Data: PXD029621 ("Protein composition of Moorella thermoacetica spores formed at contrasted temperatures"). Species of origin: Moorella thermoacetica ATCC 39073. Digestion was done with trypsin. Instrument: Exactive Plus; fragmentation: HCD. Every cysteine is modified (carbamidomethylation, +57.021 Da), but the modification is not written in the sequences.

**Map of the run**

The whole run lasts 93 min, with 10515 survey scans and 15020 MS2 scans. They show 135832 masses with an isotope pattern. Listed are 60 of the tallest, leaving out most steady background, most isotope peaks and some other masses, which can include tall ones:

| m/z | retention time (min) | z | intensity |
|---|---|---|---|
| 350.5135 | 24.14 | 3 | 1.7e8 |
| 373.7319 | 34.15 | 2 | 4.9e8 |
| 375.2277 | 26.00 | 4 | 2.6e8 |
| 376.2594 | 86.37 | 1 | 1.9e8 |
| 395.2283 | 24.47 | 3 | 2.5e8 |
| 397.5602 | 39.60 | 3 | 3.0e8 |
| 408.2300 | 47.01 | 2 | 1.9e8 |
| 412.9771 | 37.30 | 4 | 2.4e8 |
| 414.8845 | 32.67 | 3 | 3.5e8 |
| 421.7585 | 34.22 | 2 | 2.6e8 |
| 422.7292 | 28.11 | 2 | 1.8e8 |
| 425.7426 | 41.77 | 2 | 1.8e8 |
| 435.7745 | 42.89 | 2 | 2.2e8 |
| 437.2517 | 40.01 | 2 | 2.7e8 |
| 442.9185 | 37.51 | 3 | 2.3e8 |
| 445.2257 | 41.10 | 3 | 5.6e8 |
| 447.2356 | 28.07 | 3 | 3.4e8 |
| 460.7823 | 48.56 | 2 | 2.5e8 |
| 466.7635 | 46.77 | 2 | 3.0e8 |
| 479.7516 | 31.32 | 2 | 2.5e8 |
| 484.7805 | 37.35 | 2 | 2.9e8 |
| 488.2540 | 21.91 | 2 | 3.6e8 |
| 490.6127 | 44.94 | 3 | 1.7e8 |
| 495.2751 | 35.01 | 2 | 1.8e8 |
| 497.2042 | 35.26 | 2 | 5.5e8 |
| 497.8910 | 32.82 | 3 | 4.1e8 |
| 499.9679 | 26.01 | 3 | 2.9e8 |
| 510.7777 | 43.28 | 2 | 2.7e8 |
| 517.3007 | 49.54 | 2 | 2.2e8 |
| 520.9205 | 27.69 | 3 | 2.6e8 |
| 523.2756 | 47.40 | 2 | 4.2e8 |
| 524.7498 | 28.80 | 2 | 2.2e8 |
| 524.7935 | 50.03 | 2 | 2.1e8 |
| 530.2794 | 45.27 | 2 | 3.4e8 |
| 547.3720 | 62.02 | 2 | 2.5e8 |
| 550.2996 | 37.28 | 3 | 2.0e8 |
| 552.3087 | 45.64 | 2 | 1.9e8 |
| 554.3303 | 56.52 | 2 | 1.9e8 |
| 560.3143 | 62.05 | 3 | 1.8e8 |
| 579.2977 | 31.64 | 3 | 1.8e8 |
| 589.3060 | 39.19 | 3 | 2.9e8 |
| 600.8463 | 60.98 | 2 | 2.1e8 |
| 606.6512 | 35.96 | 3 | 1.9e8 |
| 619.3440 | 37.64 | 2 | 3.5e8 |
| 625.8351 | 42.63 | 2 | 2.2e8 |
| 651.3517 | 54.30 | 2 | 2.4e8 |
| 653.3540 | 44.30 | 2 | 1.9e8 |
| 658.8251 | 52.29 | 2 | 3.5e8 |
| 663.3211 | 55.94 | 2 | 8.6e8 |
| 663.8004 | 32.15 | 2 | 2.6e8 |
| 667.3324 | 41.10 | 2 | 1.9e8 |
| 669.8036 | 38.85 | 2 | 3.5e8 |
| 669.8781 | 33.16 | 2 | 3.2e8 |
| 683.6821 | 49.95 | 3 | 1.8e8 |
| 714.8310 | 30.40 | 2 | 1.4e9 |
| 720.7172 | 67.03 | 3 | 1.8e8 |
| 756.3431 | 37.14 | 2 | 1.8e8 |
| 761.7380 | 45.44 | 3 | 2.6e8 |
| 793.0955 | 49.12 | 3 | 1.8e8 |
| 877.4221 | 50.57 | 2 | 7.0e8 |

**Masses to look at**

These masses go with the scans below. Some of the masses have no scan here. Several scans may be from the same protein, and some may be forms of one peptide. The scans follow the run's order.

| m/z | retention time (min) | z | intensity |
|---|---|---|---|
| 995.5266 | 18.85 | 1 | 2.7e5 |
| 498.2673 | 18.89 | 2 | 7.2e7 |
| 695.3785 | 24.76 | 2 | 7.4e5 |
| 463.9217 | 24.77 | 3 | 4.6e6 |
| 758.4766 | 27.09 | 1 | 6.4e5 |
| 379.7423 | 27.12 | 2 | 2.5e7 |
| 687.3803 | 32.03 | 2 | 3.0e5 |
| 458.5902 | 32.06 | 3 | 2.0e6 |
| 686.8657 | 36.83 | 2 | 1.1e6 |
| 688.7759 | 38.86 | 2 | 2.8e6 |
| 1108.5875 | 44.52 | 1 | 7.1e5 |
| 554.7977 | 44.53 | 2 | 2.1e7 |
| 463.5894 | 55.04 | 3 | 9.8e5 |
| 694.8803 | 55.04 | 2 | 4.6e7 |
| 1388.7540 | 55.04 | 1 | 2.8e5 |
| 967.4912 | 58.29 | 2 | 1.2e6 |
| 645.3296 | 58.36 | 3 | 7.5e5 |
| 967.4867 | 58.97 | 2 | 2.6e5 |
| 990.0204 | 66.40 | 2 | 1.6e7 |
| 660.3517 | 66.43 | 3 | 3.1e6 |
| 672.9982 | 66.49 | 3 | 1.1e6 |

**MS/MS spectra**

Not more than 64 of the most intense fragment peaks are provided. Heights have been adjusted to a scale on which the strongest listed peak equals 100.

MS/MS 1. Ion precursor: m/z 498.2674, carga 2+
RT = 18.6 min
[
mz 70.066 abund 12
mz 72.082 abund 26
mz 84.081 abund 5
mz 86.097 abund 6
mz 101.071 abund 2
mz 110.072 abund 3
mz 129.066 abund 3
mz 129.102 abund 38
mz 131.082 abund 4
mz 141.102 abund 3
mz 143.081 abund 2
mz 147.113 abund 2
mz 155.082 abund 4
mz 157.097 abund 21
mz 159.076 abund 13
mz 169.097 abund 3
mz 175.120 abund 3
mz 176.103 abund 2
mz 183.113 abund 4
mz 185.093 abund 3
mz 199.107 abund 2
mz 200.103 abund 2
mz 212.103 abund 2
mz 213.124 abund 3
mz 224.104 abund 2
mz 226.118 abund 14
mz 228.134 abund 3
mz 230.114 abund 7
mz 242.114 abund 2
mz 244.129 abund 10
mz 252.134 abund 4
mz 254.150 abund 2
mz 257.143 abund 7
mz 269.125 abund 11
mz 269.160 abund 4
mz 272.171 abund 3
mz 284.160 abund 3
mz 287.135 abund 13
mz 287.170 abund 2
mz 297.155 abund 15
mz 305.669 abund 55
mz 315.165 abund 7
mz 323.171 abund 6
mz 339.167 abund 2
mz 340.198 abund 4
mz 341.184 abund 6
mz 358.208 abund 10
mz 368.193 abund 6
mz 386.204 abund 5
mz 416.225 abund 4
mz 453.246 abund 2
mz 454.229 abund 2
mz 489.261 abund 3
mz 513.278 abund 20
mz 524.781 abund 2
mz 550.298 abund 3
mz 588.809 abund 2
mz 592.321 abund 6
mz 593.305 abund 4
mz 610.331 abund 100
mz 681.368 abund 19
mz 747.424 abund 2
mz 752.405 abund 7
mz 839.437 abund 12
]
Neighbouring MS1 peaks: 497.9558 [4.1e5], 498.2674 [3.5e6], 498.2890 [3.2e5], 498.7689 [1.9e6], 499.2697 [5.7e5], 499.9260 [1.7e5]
Candidate: GVSAAPPGSPR, confident
Peak labels: 70.066 imm(P); 72.082 imm(V); 129.102 a2+; 131.082 SA-CO internal; 141.102 AP-CO internal; 143.081 AA internal; 155.082 PG internal; 157.097 b2+; 159.076 SA internal; 169.097 AP internal; 175.120 y1+; 185.093 SP internal; 212.103 SAA-H2O internal; 224.104 PGS-H2O internal; 226.118 b3-H2O+; 230.114 SAA internal; 242.114 PGS internal; 244.129 b3+; 252.134 PPG internal; 257.143 y5++; 272.171 y2+; 287.170 a4+; 297.155 b4-H2O+; 305.669 y6++; 315.165 b4+; 323.171 APPG internal; 339.167 PPGS internal; 341.184 y7++; 358.208 a5+; 368.193 b5-H2O+; 386.204 b5+; 416.225 y4+; 489.261 parent-H2O++; 513.278 y5+; 592.321 y6-H2O+; 593.305 y6-NH3+; 610.331 y6+; 681.368 y7+; 752.405 y8+; 839.437 y9+

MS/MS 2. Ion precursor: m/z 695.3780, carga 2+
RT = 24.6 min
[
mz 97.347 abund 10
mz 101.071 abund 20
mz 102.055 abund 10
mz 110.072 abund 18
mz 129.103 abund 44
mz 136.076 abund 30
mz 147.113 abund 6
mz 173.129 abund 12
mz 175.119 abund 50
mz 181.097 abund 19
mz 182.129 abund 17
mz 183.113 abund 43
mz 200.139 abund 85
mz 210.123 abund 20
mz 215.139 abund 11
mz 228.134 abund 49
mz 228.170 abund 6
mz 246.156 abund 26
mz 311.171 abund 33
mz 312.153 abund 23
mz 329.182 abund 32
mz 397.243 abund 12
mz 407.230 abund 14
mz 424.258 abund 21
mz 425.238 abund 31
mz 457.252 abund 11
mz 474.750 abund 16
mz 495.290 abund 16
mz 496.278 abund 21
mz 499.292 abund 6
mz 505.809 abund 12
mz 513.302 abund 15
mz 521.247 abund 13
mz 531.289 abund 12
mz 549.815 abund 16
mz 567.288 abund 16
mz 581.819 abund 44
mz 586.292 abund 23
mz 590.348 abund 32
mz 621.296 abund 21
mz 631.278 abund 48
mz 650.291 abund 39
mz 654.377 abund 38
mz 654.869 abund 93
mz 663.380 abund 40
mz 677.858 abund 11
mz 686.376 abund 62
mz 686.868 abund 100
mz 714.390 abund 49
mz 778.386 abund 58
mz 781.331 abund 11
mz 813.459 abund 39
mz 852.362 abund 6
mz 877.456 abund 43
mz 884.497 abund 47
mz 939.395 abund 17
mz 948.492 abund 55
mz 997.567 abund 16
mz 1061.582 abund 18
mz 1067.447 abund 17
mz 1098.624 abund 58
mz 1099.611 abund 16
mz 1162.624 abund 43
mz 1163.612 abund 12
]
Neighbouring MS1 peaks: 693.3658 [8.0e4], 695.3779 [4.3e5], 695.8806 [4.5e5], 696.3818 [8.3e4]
Candidate: QVTLAVKEQM(ox)AR, confident
Peak labels: 101.071 a1+; 102.055 imm(E); 175.119 y1+; 200.139 a2+; 210.123 b2-H2O+; 215.139 TL internal; 228.134 b2+; 228.170 VK internal; 246.156 y2+; 311.171 b3-H2O+; 312.153 b3-NH3+; 329.182 b3+; 424.258 b4-H2O+; 425.238 b4-NH3+; 457.252 y4-CH4SO+; 474.750 y8++; 495.290 b5-H2O+; 496.278 b5-NH3+; 499.292 b9++; 513.302 b5+; 521.247 y4+; 531.289 y9++; 549.815 y10-CH4SO++; 581.819 y10++; 586.292 y5-CH4SO+; 650.291 y5+; 663.380 parent-CH4SO++; 686.376 parent-H2O++; 686.868 parent-NH3++; 714.390 y6-CH4SO+; 778.386 y6+; 813.459 y7-CH4SO+; 877.456 y7+; 884.497 y8-CH4SO+; 948.492 y8+; 997.567 b9+; 1061.582 y9+; 1098.624 y10-CH4SO+; 1162.624 y10+
Looks chimeric with: YCQSACPYDAR, 2+, precursor 695.78. Ions: 621.296 y5+; 781.331 y6+; 852.362 y7+; 939.395 y8+

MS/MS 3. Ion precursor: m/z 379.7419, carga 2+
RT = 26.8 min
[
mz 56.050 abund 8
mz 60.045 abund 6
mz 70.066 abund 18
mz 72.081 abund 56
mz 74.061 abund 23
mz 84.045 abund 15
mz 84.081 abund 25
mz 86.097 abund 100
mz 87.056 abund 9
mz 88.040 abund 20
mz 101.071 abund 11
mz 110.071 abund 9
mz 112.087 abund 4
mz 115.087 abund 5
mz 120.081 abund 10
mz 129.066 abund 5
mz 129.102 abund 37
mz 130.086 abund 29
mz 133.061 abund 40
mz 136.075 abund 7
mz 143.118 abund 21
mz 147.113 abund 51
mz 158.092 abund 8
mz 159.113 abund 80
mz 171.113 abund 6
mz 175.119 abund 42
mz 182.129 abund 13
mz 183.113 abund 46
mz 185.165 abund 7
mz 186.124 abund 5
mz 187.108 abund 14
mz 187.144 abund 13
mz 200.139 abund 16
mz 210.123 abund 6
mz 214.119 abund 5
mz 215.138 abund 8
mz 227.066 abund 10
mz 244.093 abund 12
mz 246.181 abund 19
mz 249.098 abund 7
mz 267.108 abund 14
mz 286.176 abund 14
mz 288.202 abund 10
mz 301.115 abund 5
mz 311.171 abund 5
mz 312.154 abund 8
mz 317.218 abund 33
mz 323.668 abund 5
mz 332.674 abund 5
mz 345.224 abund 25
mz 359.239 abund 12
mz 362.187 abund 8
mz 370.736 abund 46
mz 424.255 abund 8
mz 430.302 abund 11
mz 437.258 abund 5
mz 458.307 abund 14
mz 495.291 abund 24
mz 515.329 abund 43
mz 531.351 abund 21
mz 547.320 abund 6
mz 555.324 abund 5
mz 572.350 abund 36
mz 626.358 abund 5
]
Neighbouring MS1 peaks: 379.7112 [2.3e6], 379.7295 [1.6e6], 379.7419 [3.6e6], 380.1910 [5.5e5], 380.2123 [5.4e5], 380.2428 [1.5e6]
Against scan 2, this peptide measures about 631.27 Da lighter. Moved by the same mass: that scan's y6+ to 147.113 (y1+ here), y7+ to 246.181 (y2+ here), y8+ to 317.218 (y3+ here), y9+ to 430.302 (y4+ here), y10+ to 531.351 (y5+ here).
Candidate: QVTLAVK, confident
Peak labels: 72.081 imm(V); 74.061 imm(T); 84.045 imm(Q-NH3); 84.081 imm(K-NH3); 86.097 imm(L/I); 101.071 a1+; 129.102 y1-H2O+; 130.086 y1-NH3+; 147.113 y1+; 200.139 a2+; 210.123 b2-H2O+; 246.181 y2+; 286.176 TLA internal; 311.171 b3-H2O+; 312.154 b3-NH3+; 317.218 y3+; 370.736 parent-H2O++; 424.255 b4-H2O+; 430.302 y4+; 495.291 b5-H2O+; 531.351 y5+
Looks chimeric with: DQGLGLR, 2+, precursor 379.71. Ions: 175.119 y1+; 244.093 b2+; 288.202 y2+; 301.115 b3+; 345.224 y3+; 458.307 y4+; 515.329 y5+

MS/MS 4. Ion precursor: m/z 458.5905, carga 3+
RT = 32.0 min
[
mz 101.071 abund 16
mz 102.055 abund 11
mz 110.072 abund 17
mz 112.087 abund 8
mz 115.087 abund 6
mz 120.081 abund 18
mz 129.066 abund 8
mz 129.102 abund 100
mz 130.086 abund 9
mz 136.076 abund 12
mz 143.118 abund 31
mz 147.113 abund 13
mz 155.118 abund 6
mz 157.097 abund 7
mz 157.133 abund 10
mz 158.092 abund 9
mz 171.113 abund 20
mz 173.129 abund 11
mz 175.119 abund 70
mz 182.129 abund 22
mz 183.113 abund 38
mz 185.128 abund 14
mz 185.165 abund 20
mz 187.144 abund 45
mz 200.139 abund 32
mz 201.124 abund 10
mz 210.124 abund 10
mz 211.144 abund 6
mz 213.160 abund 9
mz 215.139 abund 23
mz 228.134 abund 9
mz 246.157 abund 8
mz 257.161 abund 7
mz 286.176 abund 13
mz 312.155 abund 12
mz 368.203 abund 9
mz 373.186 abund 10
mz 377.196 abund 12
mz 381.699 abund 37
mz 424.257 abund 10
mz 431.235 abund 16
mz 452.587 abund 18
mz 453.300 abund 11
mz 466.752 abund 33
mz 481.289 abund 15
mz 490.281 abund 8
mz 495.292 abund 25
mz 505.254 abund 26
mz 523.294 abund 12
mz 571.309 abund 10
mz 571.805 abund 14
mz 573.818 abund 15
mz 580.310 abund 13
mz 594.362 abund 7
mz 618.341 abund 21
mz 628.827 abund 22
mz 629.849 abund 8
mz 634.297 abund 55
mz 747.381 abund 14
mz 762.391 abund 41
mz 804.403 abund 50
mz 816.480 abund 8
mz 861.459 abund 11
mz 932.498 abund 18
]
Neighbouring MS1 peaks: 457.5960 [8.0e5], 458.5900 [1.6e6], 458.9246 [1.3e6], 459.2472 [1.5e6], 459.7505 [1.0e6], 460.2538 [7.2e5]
Relative to scan 2, this peptide measures about 15.99 Da lighter. Recurring here: scan 2's b2+, y1+ and y2+. Shifted by that mass: that scan's y4+ to 505.254, y5+ to 634.297, y6+ to 762.391, y7+ to 861.459, y8+ to 932.498.
Candidate: QVTLAVKEQMAR, confident
Peak labels: 101.071 a1+; 102.055 imm(E); 112.087 imm(R-NH3); 143.118 AV-CO internal; 157.133 LA-CO internal; 158.092 y1-NH3+; 171.113 AV internal; 173.129 VT-CO internal; 175.119 y1+; 183.113 VT-H2O internal; 185.128 LA internal; 187.144 TL-CO internal; 200.139 a2+; 201.124 VT internal; 210.124 b2-H2O+; 215.139 TL internal; 228.134 b2+; 246.157 y2+; 286.176 TLA internal; 312.155 b3-NH3+; 373.186 y6-NH3++; 377.196 y3+; 381.699 y6++; 424.257 b4-H2O+; 431.235 y7++; 452.587 parent-H2O+++; 466.752 y8++; 490.281 b9-H2O++; 495.292 b5-H2O+; 505.254 y4+; 523.294 y9++; 573.818 y10++; 594.362 b6-H2O+; 634.297 y5+; 762.391 y6+; 861.459 y7+; 932.498 y8+

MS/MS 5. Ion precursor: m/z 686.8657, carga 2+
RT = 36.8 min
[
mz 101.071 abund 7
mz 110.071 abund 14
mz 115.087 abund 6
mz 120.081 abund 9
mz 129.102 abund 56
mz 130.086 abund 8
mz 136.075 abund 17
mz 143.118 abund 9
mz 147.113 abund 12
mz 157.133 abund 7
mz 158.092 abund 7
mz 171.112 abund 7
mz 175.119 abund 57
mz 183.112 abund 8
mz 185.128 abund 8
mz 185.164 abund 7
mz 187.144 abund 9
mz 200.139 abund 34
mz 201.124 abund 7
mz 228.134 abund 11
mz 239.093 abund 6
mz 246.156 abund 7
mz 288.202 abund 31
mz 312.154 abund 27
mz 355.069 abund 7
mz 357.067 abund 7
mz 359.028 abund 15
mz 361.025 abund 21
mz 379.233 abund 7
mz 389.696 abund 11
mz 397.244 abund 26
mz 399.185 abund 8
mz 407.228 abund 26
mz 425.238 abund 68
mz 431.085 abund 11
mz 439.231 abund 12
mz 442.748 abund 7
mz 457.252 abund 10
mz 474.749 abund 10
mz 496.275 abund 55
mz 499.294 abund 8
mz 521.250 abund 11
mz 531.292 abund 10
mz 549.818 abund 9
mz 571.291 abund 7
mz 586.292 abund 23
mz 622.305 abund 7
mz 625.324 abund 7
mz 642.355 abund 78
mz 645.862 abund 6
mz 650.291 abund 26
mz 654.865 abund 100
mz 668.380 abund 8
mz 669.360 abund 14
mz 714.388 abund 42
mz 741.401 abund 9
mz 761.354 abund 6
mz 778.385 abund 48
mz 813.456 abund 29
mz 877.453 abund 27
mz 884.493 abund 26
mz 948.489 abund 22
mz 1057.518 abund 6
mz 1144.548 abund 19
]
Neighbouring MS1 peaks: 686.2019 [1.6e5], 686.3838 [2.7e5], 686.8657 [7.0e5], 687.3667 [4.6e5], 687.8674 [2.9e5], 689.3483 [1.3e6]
Against scan 2, this peptide measures about 17.02 Da lighter. Recurring here: scan 2's y2+, y4+, y5+, y6+, y7+, y8+, y8++ and y9++. Moved by the same mass: that scan's b3+ to 312.154, b5+ to 496.275.
Candidate: (pyro)-QVTLAVKEQM(ox)AR, confident
Peak labels: 101.071 imm(Q); 158.092 y1-NH3+; 175.119 y1+; 183.112 a2+; 246.156 y2+; 312.154 b3+; 389.696 y6++; 397.244 a4+; 407.228 b4-H2O+; 425.238 b4+; 439.231 y7++; 442.748 y8-CH4SO++; 457.252 y4-CH4SO+; 474.749 y8++; 496.275 b5+; 499.294 y9-CH4SO++; 521.250 y4+; 531.292 y9++; 586.292 y5-CH4SO+; 650.291 y5+; 654.865 parent-CH4SO++; 714.388 y6-CH4SO+; 761.354 y6-NH3+; 778.385 y6+; 813.456 y7-CH4SO+; 877.453 y7+; 884.493 y8-CH4SO+; 948.489 y8+

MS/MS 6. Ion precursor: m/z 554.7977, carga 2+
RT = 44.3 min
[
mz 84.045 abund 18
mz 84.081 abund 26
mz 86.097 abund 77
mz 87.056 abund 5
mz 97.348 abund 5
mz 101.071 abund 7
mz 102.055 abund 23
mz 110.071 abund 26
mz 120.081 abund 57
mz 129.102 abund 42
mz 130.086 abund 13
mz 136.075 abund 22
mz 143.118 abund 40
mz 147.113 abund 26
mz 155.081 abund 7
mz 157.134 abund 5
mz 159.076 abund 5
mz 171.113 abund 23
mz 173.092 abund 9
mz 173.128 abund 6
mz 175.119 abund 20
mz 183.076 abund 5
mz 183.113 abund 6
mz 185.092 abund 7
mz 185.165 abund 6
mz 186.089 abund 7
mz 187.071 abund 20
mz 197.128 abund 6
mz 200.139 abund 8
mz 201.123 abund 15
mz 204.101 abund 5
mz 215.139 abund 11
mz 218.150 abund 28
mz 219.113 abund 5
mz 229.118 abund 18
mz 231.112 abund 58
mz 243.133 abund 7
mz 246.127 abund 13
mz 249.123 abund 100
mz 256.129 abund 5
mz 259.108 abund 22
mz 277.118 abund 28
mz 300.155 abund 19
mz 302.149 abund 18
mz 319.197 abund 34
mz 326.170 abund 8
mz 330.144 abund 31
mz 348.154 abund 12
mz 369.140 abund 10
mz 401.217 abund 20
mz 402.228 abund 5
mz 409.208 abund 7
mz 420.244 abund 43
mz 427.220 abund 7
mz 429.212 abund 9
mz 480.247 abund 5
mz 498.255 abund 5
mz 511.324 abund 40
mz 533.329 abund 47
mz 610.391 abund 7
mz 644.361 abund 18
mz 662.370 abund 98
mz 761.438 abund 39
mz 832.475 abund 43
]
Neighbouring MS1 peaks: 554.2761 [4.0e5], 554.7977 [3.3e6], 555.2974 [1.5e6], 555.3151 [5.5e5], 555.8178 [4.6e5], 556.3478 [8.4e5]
Candidate: EFAVEITTAK, confident
Peak labels: 84.045 imm(E-H2O); 84.081 imm(K-NH3); 86.097 imm(L/I); 102.055 a1+; 120.081 imm(F); 129.102 y1-H2O+; 130.086 y1-NH3+; 143.118 AV-CO internal; 147.113 y1+; 155.081 TA-H2O internal; 171.113 AV internal; 173.092 TA internal; 197.128 IT-H2O internal; 200.139 y2-H2O+; 201.123 y2-NH3+; 215.139 IT internal; 218.150 y2+; 219.113 FA internal; 229.118 VE internal; 243.133 EI internal; 249.123 a2+; 259.108 b2-H2O+; 277.118 b2+; 300.155 AVE internal; 319.197 y3+; 330.144 b3-H2O+; 348.154 b3+; 420.244 y4+; 429.212 b4-H2O+; 533.329 y5+; 644.361 y6-H2O+; 662.370 y6+; 761.438 y7+; 832.475 y8+

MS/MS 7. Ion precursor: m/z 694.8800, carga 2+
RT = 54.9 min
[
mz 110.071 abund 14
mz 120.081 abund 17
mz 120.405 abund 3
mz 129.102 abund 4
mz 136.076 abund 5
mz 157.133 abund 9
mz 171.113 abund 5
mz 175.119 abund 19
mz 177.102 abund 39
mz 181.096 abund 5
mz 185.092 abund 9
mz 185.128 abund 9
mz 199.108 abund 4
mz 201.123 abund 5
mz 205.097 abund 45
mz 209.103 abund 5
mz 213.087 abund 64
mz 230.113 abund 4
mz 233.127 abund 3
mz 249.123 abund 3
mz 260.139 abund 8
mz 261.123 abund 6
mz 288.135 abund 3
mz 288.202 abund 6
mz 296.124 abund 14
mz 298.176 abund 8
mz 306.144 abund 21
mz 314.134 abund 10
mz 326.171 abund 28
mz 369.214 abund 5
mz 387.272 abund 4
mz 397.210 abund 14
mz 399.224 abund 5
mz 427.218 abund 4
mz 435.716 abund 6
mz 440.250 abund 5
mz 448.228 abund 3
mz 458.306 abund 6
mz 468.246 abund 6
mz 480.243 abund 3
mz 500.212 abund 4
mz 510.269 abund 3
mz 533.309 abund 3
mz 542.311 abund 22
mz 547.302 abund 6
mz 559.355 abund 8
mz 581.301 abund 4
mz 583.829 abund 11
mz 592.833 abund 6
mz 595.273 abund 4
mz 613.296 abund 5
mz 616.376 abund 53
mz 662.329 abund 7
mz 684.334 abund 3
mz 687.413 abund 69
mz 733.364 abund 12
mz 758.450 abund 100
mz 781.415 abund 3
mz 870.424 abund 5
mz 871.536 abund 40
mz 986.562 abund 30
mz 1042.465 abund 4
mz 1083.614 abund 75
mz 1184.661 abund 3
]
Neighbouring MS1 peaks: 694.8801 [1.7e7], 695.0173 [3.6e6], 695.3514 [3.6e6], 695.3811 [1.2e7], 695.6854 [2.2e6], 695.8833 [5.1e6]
Candidate: GFTPDIAAGTAVIR, confident
Peak labels: 120.081 imm(F); 171.113 AV internal; 175.119 y1+; 177.102 a2+; 181.096 TP-H2O internal; 185.092 PD-CO internal; 199.108 TP internal; 205.097 b2+; 213.087 PD internal; 230.113 AGT internal; 249.123 FT internal; 288.135 b3-H2O+; 288.202 y2+; 296.124 TPD-H2O internal; 306.144 b3+; 314.134 TPD internal; 326.171 PDI internal; 387.272 y3+; 397.210 PDIA internal; 427.218 TPDI internal; 458.306 y4+; 468.246 PDIAA internal; 500.212 b5-H2O+; 533.309 y11-H2O++; 542.311 y11++; 559.355 y5+; 583.829 y12-H2O++; 592.833 y12++; 613.296 b6-H2O+; 616.376 y6+; 684.334 b7-H2O+; 687.413 y7+; 758.450 y8+; 871.536 y9+; 986.562 y10+; 1083.614 y11+; 1184.661 y12+
Looks chimeric with: ALSTHALSIFGDHADVMAAR, 3+, precursor 695.02. Ions: 185.128 b2+; 510.269 b5+; 547.302 y5+; 581.301 b6+; 662.329 y6+; 733.364 y7+; 781.415 b8+; 870.424 y8+; 1042.465 y10+

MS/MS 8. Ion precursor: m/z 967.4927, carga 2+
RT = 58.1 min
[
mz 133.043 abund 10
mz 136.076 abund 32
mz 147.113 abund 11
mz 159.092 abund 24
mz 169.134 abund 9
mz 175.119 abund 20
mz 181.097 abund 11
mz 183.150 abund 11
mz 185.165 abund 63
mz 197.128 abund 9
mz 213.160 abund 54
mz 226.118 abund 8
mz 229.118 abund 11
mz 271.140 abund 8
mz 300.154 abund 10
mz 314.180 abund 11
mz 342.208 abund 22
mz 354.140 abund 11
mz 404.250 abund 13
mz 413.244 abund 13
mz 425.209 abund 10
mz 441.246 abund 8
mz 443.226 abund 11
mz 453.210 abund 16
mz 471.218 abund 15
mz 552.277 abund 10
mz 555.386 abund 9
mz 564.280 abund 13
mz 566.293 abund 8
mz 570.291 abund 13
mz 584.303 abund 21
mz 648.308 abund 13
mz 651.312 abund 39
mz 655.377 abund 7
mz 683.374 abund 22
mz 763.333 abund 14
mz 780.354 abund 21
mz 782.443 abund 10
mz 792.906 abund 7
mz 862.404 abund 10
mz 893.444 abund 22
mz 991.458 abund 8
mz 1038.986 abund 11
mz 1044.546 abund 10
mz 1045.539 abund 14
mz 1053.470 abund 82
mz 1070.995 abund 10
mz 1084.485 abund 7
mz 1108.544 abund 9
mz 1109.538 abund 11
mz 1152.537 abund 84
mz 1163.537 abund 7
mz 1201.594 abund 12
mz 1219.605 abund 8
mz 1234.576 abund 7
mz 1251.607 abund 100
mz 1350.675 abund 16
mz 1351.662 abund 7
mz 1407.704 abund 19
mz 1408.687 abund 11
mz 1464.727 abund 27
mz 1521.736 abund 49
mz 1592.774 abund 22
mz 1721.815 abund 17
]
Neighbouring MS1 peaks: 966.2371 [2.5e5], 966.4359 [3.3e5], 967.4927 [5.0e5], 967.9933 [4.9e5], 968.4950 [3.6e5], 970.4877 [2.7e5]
Candidate: LVEAGGGVVVCLESCSGIK, confident
Peak labels: 133.043 imm(C(cam)); 147.113 y1+; 185.165 a2+; 213.160 b2+; 229.118 VE internal; 271.140 GGGV internal; 300.154 VEA internal; 404.250 y4+; 564.280 y5+; 566.293 b7-H2O+; 584.303 b7+; 651.312 y6+; 655.377 a8+; 683.374 b8+; 763.333 y7-NH3+; 780.354 y7+; 782.443 b9+; 893.444 y8+; 1053.470 y9+; 1152.537 y10+; 1234.576 y11-NH3+; 1251.607 y11+; 1350.675 y12+; 1407.704 y13+; 1464.727 y14+; 1521.736 y15+; 1592.774 y16+; 1721.815 y17+

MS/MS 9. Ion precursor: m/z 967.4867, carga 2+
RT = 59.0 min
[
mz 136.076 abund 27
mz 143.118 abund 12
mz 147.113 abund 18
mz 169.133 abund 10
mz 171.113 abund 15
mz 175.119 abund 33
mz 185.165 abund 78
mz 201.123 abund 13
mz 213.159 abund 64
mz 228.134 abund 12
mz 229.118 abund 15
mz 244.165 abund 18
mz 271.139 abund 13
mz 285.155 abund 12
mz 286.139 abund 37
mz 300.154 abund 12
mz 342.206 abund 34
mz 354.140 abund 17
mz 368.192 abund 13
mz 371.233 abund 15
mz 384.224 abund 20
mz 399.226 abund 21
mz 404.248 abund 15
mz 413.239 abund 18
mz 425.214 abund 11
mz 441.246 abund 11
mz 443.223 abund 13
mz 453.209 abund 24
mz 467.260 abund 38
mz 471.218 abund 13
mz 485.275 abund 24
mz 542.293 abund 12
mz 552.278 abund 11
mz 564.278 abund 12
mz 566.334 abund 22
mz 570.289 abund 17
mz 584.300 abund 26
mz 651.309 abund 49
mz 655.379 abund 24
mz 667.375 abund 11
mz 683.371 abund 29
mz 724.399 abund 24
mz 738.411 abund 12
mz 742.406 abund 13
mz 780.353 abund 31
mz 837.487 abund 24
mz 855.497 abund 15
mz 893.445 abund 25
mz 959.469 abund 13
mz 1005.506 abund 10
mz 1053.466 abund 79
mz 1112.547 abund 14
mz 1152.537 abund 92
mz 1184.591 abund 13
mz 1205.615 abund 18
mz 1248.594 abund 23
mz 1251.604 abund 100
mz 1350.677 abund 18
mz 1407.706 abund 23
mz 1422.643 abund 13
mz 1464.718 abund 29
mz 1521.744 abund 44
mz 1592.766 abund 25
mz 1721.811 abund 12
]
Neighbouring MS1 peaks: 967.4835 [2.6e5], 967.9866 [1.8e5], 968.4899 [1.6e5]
Same precursor as scan 8. Shared peaks include that scan's y10+, y11+, y12+, y13+, y14+, y15+, y16+ and y17+.
Candidate: LVEAGGGVVVCLESCSGIK, confident
Peak labels: 143.118 GI-CO internal; 147.113 y1+; 171.113 GI internal; 185.165 a2+; 201.123 VE-CO internal; 213.159 b2+; 229.118 VE internal; 271.139 GGGV internal; 300.154 VEA internal; 342.206 b3+; 404.248 y4+; 413.239 b4+; 564.278 y5+; 584.300 b7+; 651.309 y6+; 655.379 a8+; 683.371 b8+; 780.353 y7+; 893.445 y8+; 1053.466 y9+; 1152.537 y10+; 1251.604 y11+; 1350.677 y12+; 1407.706 y13+; 1464.718 y14+; 1521.744 y15+; 1592.766 y16+; 1721.811 y17+

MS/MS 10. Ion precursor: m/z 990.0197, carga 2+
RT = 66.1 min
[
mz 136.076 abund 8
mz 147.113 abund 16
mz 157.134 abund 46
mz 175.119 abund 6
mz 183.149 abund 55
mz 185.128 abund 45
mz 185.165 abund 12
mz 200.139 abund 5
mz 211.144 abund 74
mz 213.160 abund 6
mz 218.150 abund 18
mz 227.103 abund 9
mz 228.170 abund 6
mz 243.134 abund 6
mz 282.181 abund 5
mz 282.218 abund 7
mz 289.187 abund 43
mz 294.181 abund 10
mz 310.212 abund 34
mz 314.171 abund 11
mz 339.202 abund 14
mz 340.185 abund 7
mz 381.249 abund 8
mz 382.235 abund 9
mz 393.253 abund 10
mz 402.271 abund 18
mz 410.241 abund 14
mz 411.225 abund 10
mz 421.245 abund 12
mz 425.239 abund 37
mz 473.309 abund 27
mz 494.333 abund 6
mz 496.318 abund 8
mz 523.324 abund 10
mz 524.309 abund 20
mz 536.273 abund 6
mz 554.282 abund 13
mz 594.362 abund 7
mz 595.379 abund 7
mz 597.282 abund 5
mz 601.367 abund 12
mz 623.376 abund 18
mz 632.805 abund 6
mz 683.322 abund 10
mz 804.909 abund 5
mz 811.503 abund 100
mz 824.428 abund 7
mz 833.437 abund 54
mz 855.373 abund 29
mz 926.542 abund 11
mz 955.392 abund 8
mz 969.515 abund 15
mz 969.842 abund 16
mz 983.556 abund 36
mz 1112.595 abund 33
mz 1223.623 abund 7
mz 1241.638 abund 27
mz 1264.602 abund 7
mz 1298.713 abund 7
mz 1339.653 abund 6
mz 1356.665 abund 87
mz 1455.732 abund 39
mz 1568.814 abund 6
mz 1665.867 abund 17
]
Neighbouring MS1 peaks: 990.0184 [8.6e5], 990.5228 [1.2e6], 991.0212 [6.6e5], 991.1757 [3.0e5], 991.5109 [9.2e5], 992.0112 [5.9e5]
Candidate: ALEPLVDEEGDPLQAIAAK, confident
Peak labels: 147.113 y1+; 157.134 a2+; 183.149 PL-CO internal; 185.128 b2+; 185.165 LV-CO internal; 200.139 y2-H2O+; 211.144 PL internal; 213.160 LV internal; 218.150 y2+; 227.103 EP internal; 243.134 LE internal; 289.187 y3+; 310.212 PLV internal; 314.171 b3+; 339.202 PLQ internal; 340.185 LEP internal; 402.271 y4+; 410.241 PLQA internal; 411.225 b4+; 425.239 PLVD internal; 473.309 y5+; 523.324 PLQAI internal; 524.309 b5+; 554.282 PLVDE internal; 594.362 PLQAIA internal; 595.379 a6+; 601.367 y6+; 623.376 b6+; 683.322 PLVDEE internal; 811.503 y8+; 824.428 y16-H2O++; 833.437 y16++; 983.556 y10+; 1112.595 y11+; 1223.623 y12-H2O+; 1241.638 y12+; 1356.665 y13+; 1455.732 y14+; 1568.814 y15+; 1665.867 y16+

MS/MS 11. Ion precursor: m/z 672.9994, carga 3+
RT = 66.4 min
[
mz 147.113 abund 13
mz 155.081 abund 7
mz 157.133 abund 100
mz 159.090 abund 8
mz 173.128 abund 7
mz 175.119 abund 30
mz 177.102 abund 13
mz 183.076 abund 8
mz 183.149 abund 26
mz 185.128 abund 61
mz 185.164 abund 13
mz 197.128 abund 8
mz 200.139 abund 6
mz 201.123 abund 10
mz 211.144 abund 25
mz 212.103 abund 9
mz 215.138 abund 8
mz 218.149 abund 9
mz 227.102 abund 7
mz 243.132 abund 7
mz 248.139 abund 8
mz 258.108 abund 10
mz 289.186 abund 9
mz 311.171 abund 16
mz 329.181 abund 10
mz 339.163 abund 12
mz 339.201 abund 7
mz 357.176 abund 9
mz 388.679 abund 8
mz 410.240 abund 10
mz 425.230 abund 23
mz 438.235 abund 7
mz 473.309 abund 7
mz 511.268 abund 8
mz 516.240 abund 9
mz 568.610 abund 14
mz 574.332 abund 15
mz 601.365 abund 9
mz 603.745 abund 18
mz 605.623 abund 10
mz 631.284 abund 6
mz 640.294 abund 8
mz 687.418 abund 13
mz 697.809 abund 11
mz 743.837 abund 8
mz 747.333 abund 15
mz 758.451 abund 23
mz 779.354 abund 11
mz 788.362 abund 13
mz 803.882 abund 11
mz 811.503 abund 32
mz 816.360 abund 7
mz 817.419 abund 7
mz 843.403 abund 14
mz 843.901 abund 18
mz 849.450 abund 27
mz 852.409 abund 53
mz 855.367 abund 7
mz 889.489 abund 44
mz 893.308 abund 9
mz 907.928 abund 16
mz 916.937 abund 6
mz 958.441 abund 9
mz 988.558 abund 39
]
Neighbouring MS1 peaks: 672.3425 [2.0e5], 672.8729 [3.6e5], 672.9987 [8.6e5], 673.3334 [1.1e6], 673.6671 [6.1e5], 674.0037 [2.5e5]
Candidate: no reliable match

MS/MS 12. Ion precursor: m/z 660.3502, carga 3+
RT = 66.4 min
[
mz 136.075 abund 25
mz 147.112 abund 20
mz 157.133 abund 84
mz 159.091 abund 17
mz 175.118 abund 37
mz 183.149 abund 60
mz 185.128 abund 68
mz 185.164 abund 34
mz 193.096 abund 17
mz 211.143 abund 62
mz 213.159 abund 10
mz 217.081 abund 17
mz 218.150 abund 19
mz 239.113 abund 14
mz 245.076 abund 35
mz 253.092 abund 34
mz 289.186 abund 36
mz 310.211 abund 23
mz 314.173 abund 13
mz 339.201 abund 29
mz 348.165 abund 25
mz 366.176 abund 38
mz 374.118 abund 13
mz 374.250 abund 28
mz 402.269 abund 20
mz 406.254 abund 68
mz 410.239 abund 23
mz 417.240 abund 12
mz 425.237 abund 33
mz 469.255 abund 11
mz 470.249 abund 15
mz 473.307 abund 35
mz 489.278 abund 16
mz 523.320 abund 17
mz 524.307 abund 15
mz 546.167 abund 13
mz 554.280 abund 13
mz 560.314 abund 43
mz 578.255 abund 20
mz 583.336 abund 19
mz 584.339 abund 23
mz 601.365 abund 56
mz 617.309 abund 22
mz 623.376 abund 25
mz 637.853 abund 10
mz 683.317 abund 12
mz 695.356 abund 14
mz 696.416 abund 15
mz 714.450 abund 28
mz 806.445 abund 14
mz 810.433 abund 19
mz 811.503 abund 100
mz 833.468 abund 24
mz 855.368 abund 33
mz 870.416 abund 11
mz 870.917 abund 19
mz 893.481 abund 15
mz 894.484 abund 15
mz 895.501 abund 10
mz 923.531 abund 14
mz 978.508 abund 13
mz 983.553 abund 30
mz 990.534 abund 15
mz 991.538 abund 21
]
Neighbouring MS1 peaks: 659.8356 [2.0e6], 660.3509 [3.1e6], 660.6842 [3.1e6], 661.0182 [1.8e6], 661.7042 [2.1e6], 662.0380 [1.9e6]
Same neutral mass as scan 10, at another charge and at about the same time. The peaks in common include that scan's y1+, y2+, y3+, y4+, y5+, y6+, y8+ and y10+.
Candidate: ALEPLVDEEGDPLQAIAAK, confident
Peak labels: 147.112 y1+; 157.133 a2+; 185.128 b2+; 218.150 y2+; 289.186 y3+; 310.211 PLV internal; 314.173 b3+; 339.201 PLQ internal; 374.118 DEE internal; 402.269 y4+; 406.254 y8++; 410.239 PLQA internal; 425.237 PLVD internal; 473.307 y5+; 523.320 PLQAI internal; 524.307 b5+; 554.280 PLVDE internal; 584.339 y6-NH3+; 601.365 y6+; 623.376 b6+; 714.450 y7+; 811.503 y8+; 983.553 y10+

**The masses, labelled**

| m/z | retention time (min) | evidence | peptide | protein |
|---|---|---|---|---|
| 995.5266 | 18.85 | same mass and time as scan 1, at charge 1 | GVSAAPPGSPR | 2-hydroxyglutaryl-CoA dehydratase, D-component (Q2RII3) |
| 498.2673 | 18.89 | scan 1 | GVSAAPPGSPR | 2-hydroxyglutaryl-CoA dehydratase, D-component (Q2RII3) |
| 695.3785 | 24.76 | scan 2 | QVTLAVKEQM(ox)AR | 2-hydroxyglutaryl-CoA dehydratase, D-component (Q2RII3) |
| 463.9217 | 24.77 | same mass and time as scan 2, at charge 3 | QVTLAVKEQM(ox)AR | 2-hydroxyglutaryl-CoA dehydratase, D-component (Q2RII3) |
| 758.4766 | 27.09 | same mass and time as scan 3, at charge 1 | QVTLAVK | 2-hydroxyglutaryl-CoA dehydratase, D-component (Q2RII3) |
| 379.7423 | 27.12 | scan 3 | QVTLAVK | 2-hydroxyglutaryl-CoA dehydratase, D-component (Q2RII3) |
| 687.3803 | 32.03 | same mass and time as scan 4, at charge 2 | QVTLAVKEQMAR | 2-hydroxyglutaryl-CoA dehydratase, D-component (Q2RII3) |
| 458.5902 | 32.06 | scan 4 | QVTLAVKEQMAR | 2-hydroxyglutaryl-CoA dehydratase, D-component (Q2RII3) |
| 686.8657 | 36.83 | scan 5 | (pyro)-QVTLAVKEQM(ox)AR | 2-hydroxyglutaryl-CoA dehydratase, D-component (Q2RII3) |
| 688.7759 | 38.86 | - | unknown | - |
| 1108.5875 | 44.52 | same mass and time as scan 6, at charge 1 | EFAVEITTAK | 2-hydroxyglutaryl-CoA dehydratase, D-component (Q2RII3) |
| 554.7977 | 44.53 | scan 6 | EFAVEITTAK | 2-hydroxyglutaryl-CoA dehydratase, D-component (Q2RII3) |
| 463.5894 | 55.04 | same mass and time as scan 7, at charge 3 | GFTPDIAAGTAVIR | 2-hydroxyglutaryl-CoA dehydratase, D-component (Q2RII3) |
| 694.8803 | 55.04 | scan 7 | GFTPDIAAGTAVIR | 2-hydroxyglutaryl-CoA dehydratase, D-component (Q2RII3) |
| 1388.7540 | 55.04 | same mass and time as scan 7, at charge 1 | GFTPDIAAGTAVIR | 2-hydroxyglutaryl-CoA dehydratase, D-component (Q2RII3) |
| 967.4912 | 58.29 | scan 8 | LVEAGGGVVVCLESCSGIK | 2-hydroxyglutaryl-CoA dehydratase, D-component (Q2RII3) |
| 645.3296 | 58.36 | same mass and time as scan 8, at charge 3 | LVEAGGGVVVCLESCSGIK | 2-hydroxyglutaryl-CoA dehydratase, D-component (Q2RII3) |
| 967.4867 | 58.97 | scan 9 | LVEAGGGVVVCLESCSGIK | 2-hydroxyglutaryl-CoA dehydratase, D-component (Q2RII3) |
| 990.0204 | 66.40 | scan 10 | ALEPLVDEEGDPLQAIAAK | 2-hydroxyglutaryl-CoA dehydratase, D-component (Q2RII3) |
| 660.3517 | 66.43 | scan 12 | ALEPLVDEEGDPLQAIAAK | 2-hydroxyglutaryl-CoA dehydratase, D-component (Q2RII3) |
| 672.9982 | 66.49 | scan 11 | unknown | - |

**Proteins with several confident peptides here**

- Scans 1, 2, 3, 4, 5, 6, 7, 8, 9, 10 and 12: 7 peptides of 2-hydroxyglutaryl-CoA dehydratase, D-component (Moth_1446, Q2RII3). These scans cover residues 151-160, 202-238 and 256-293 of its 381 residues.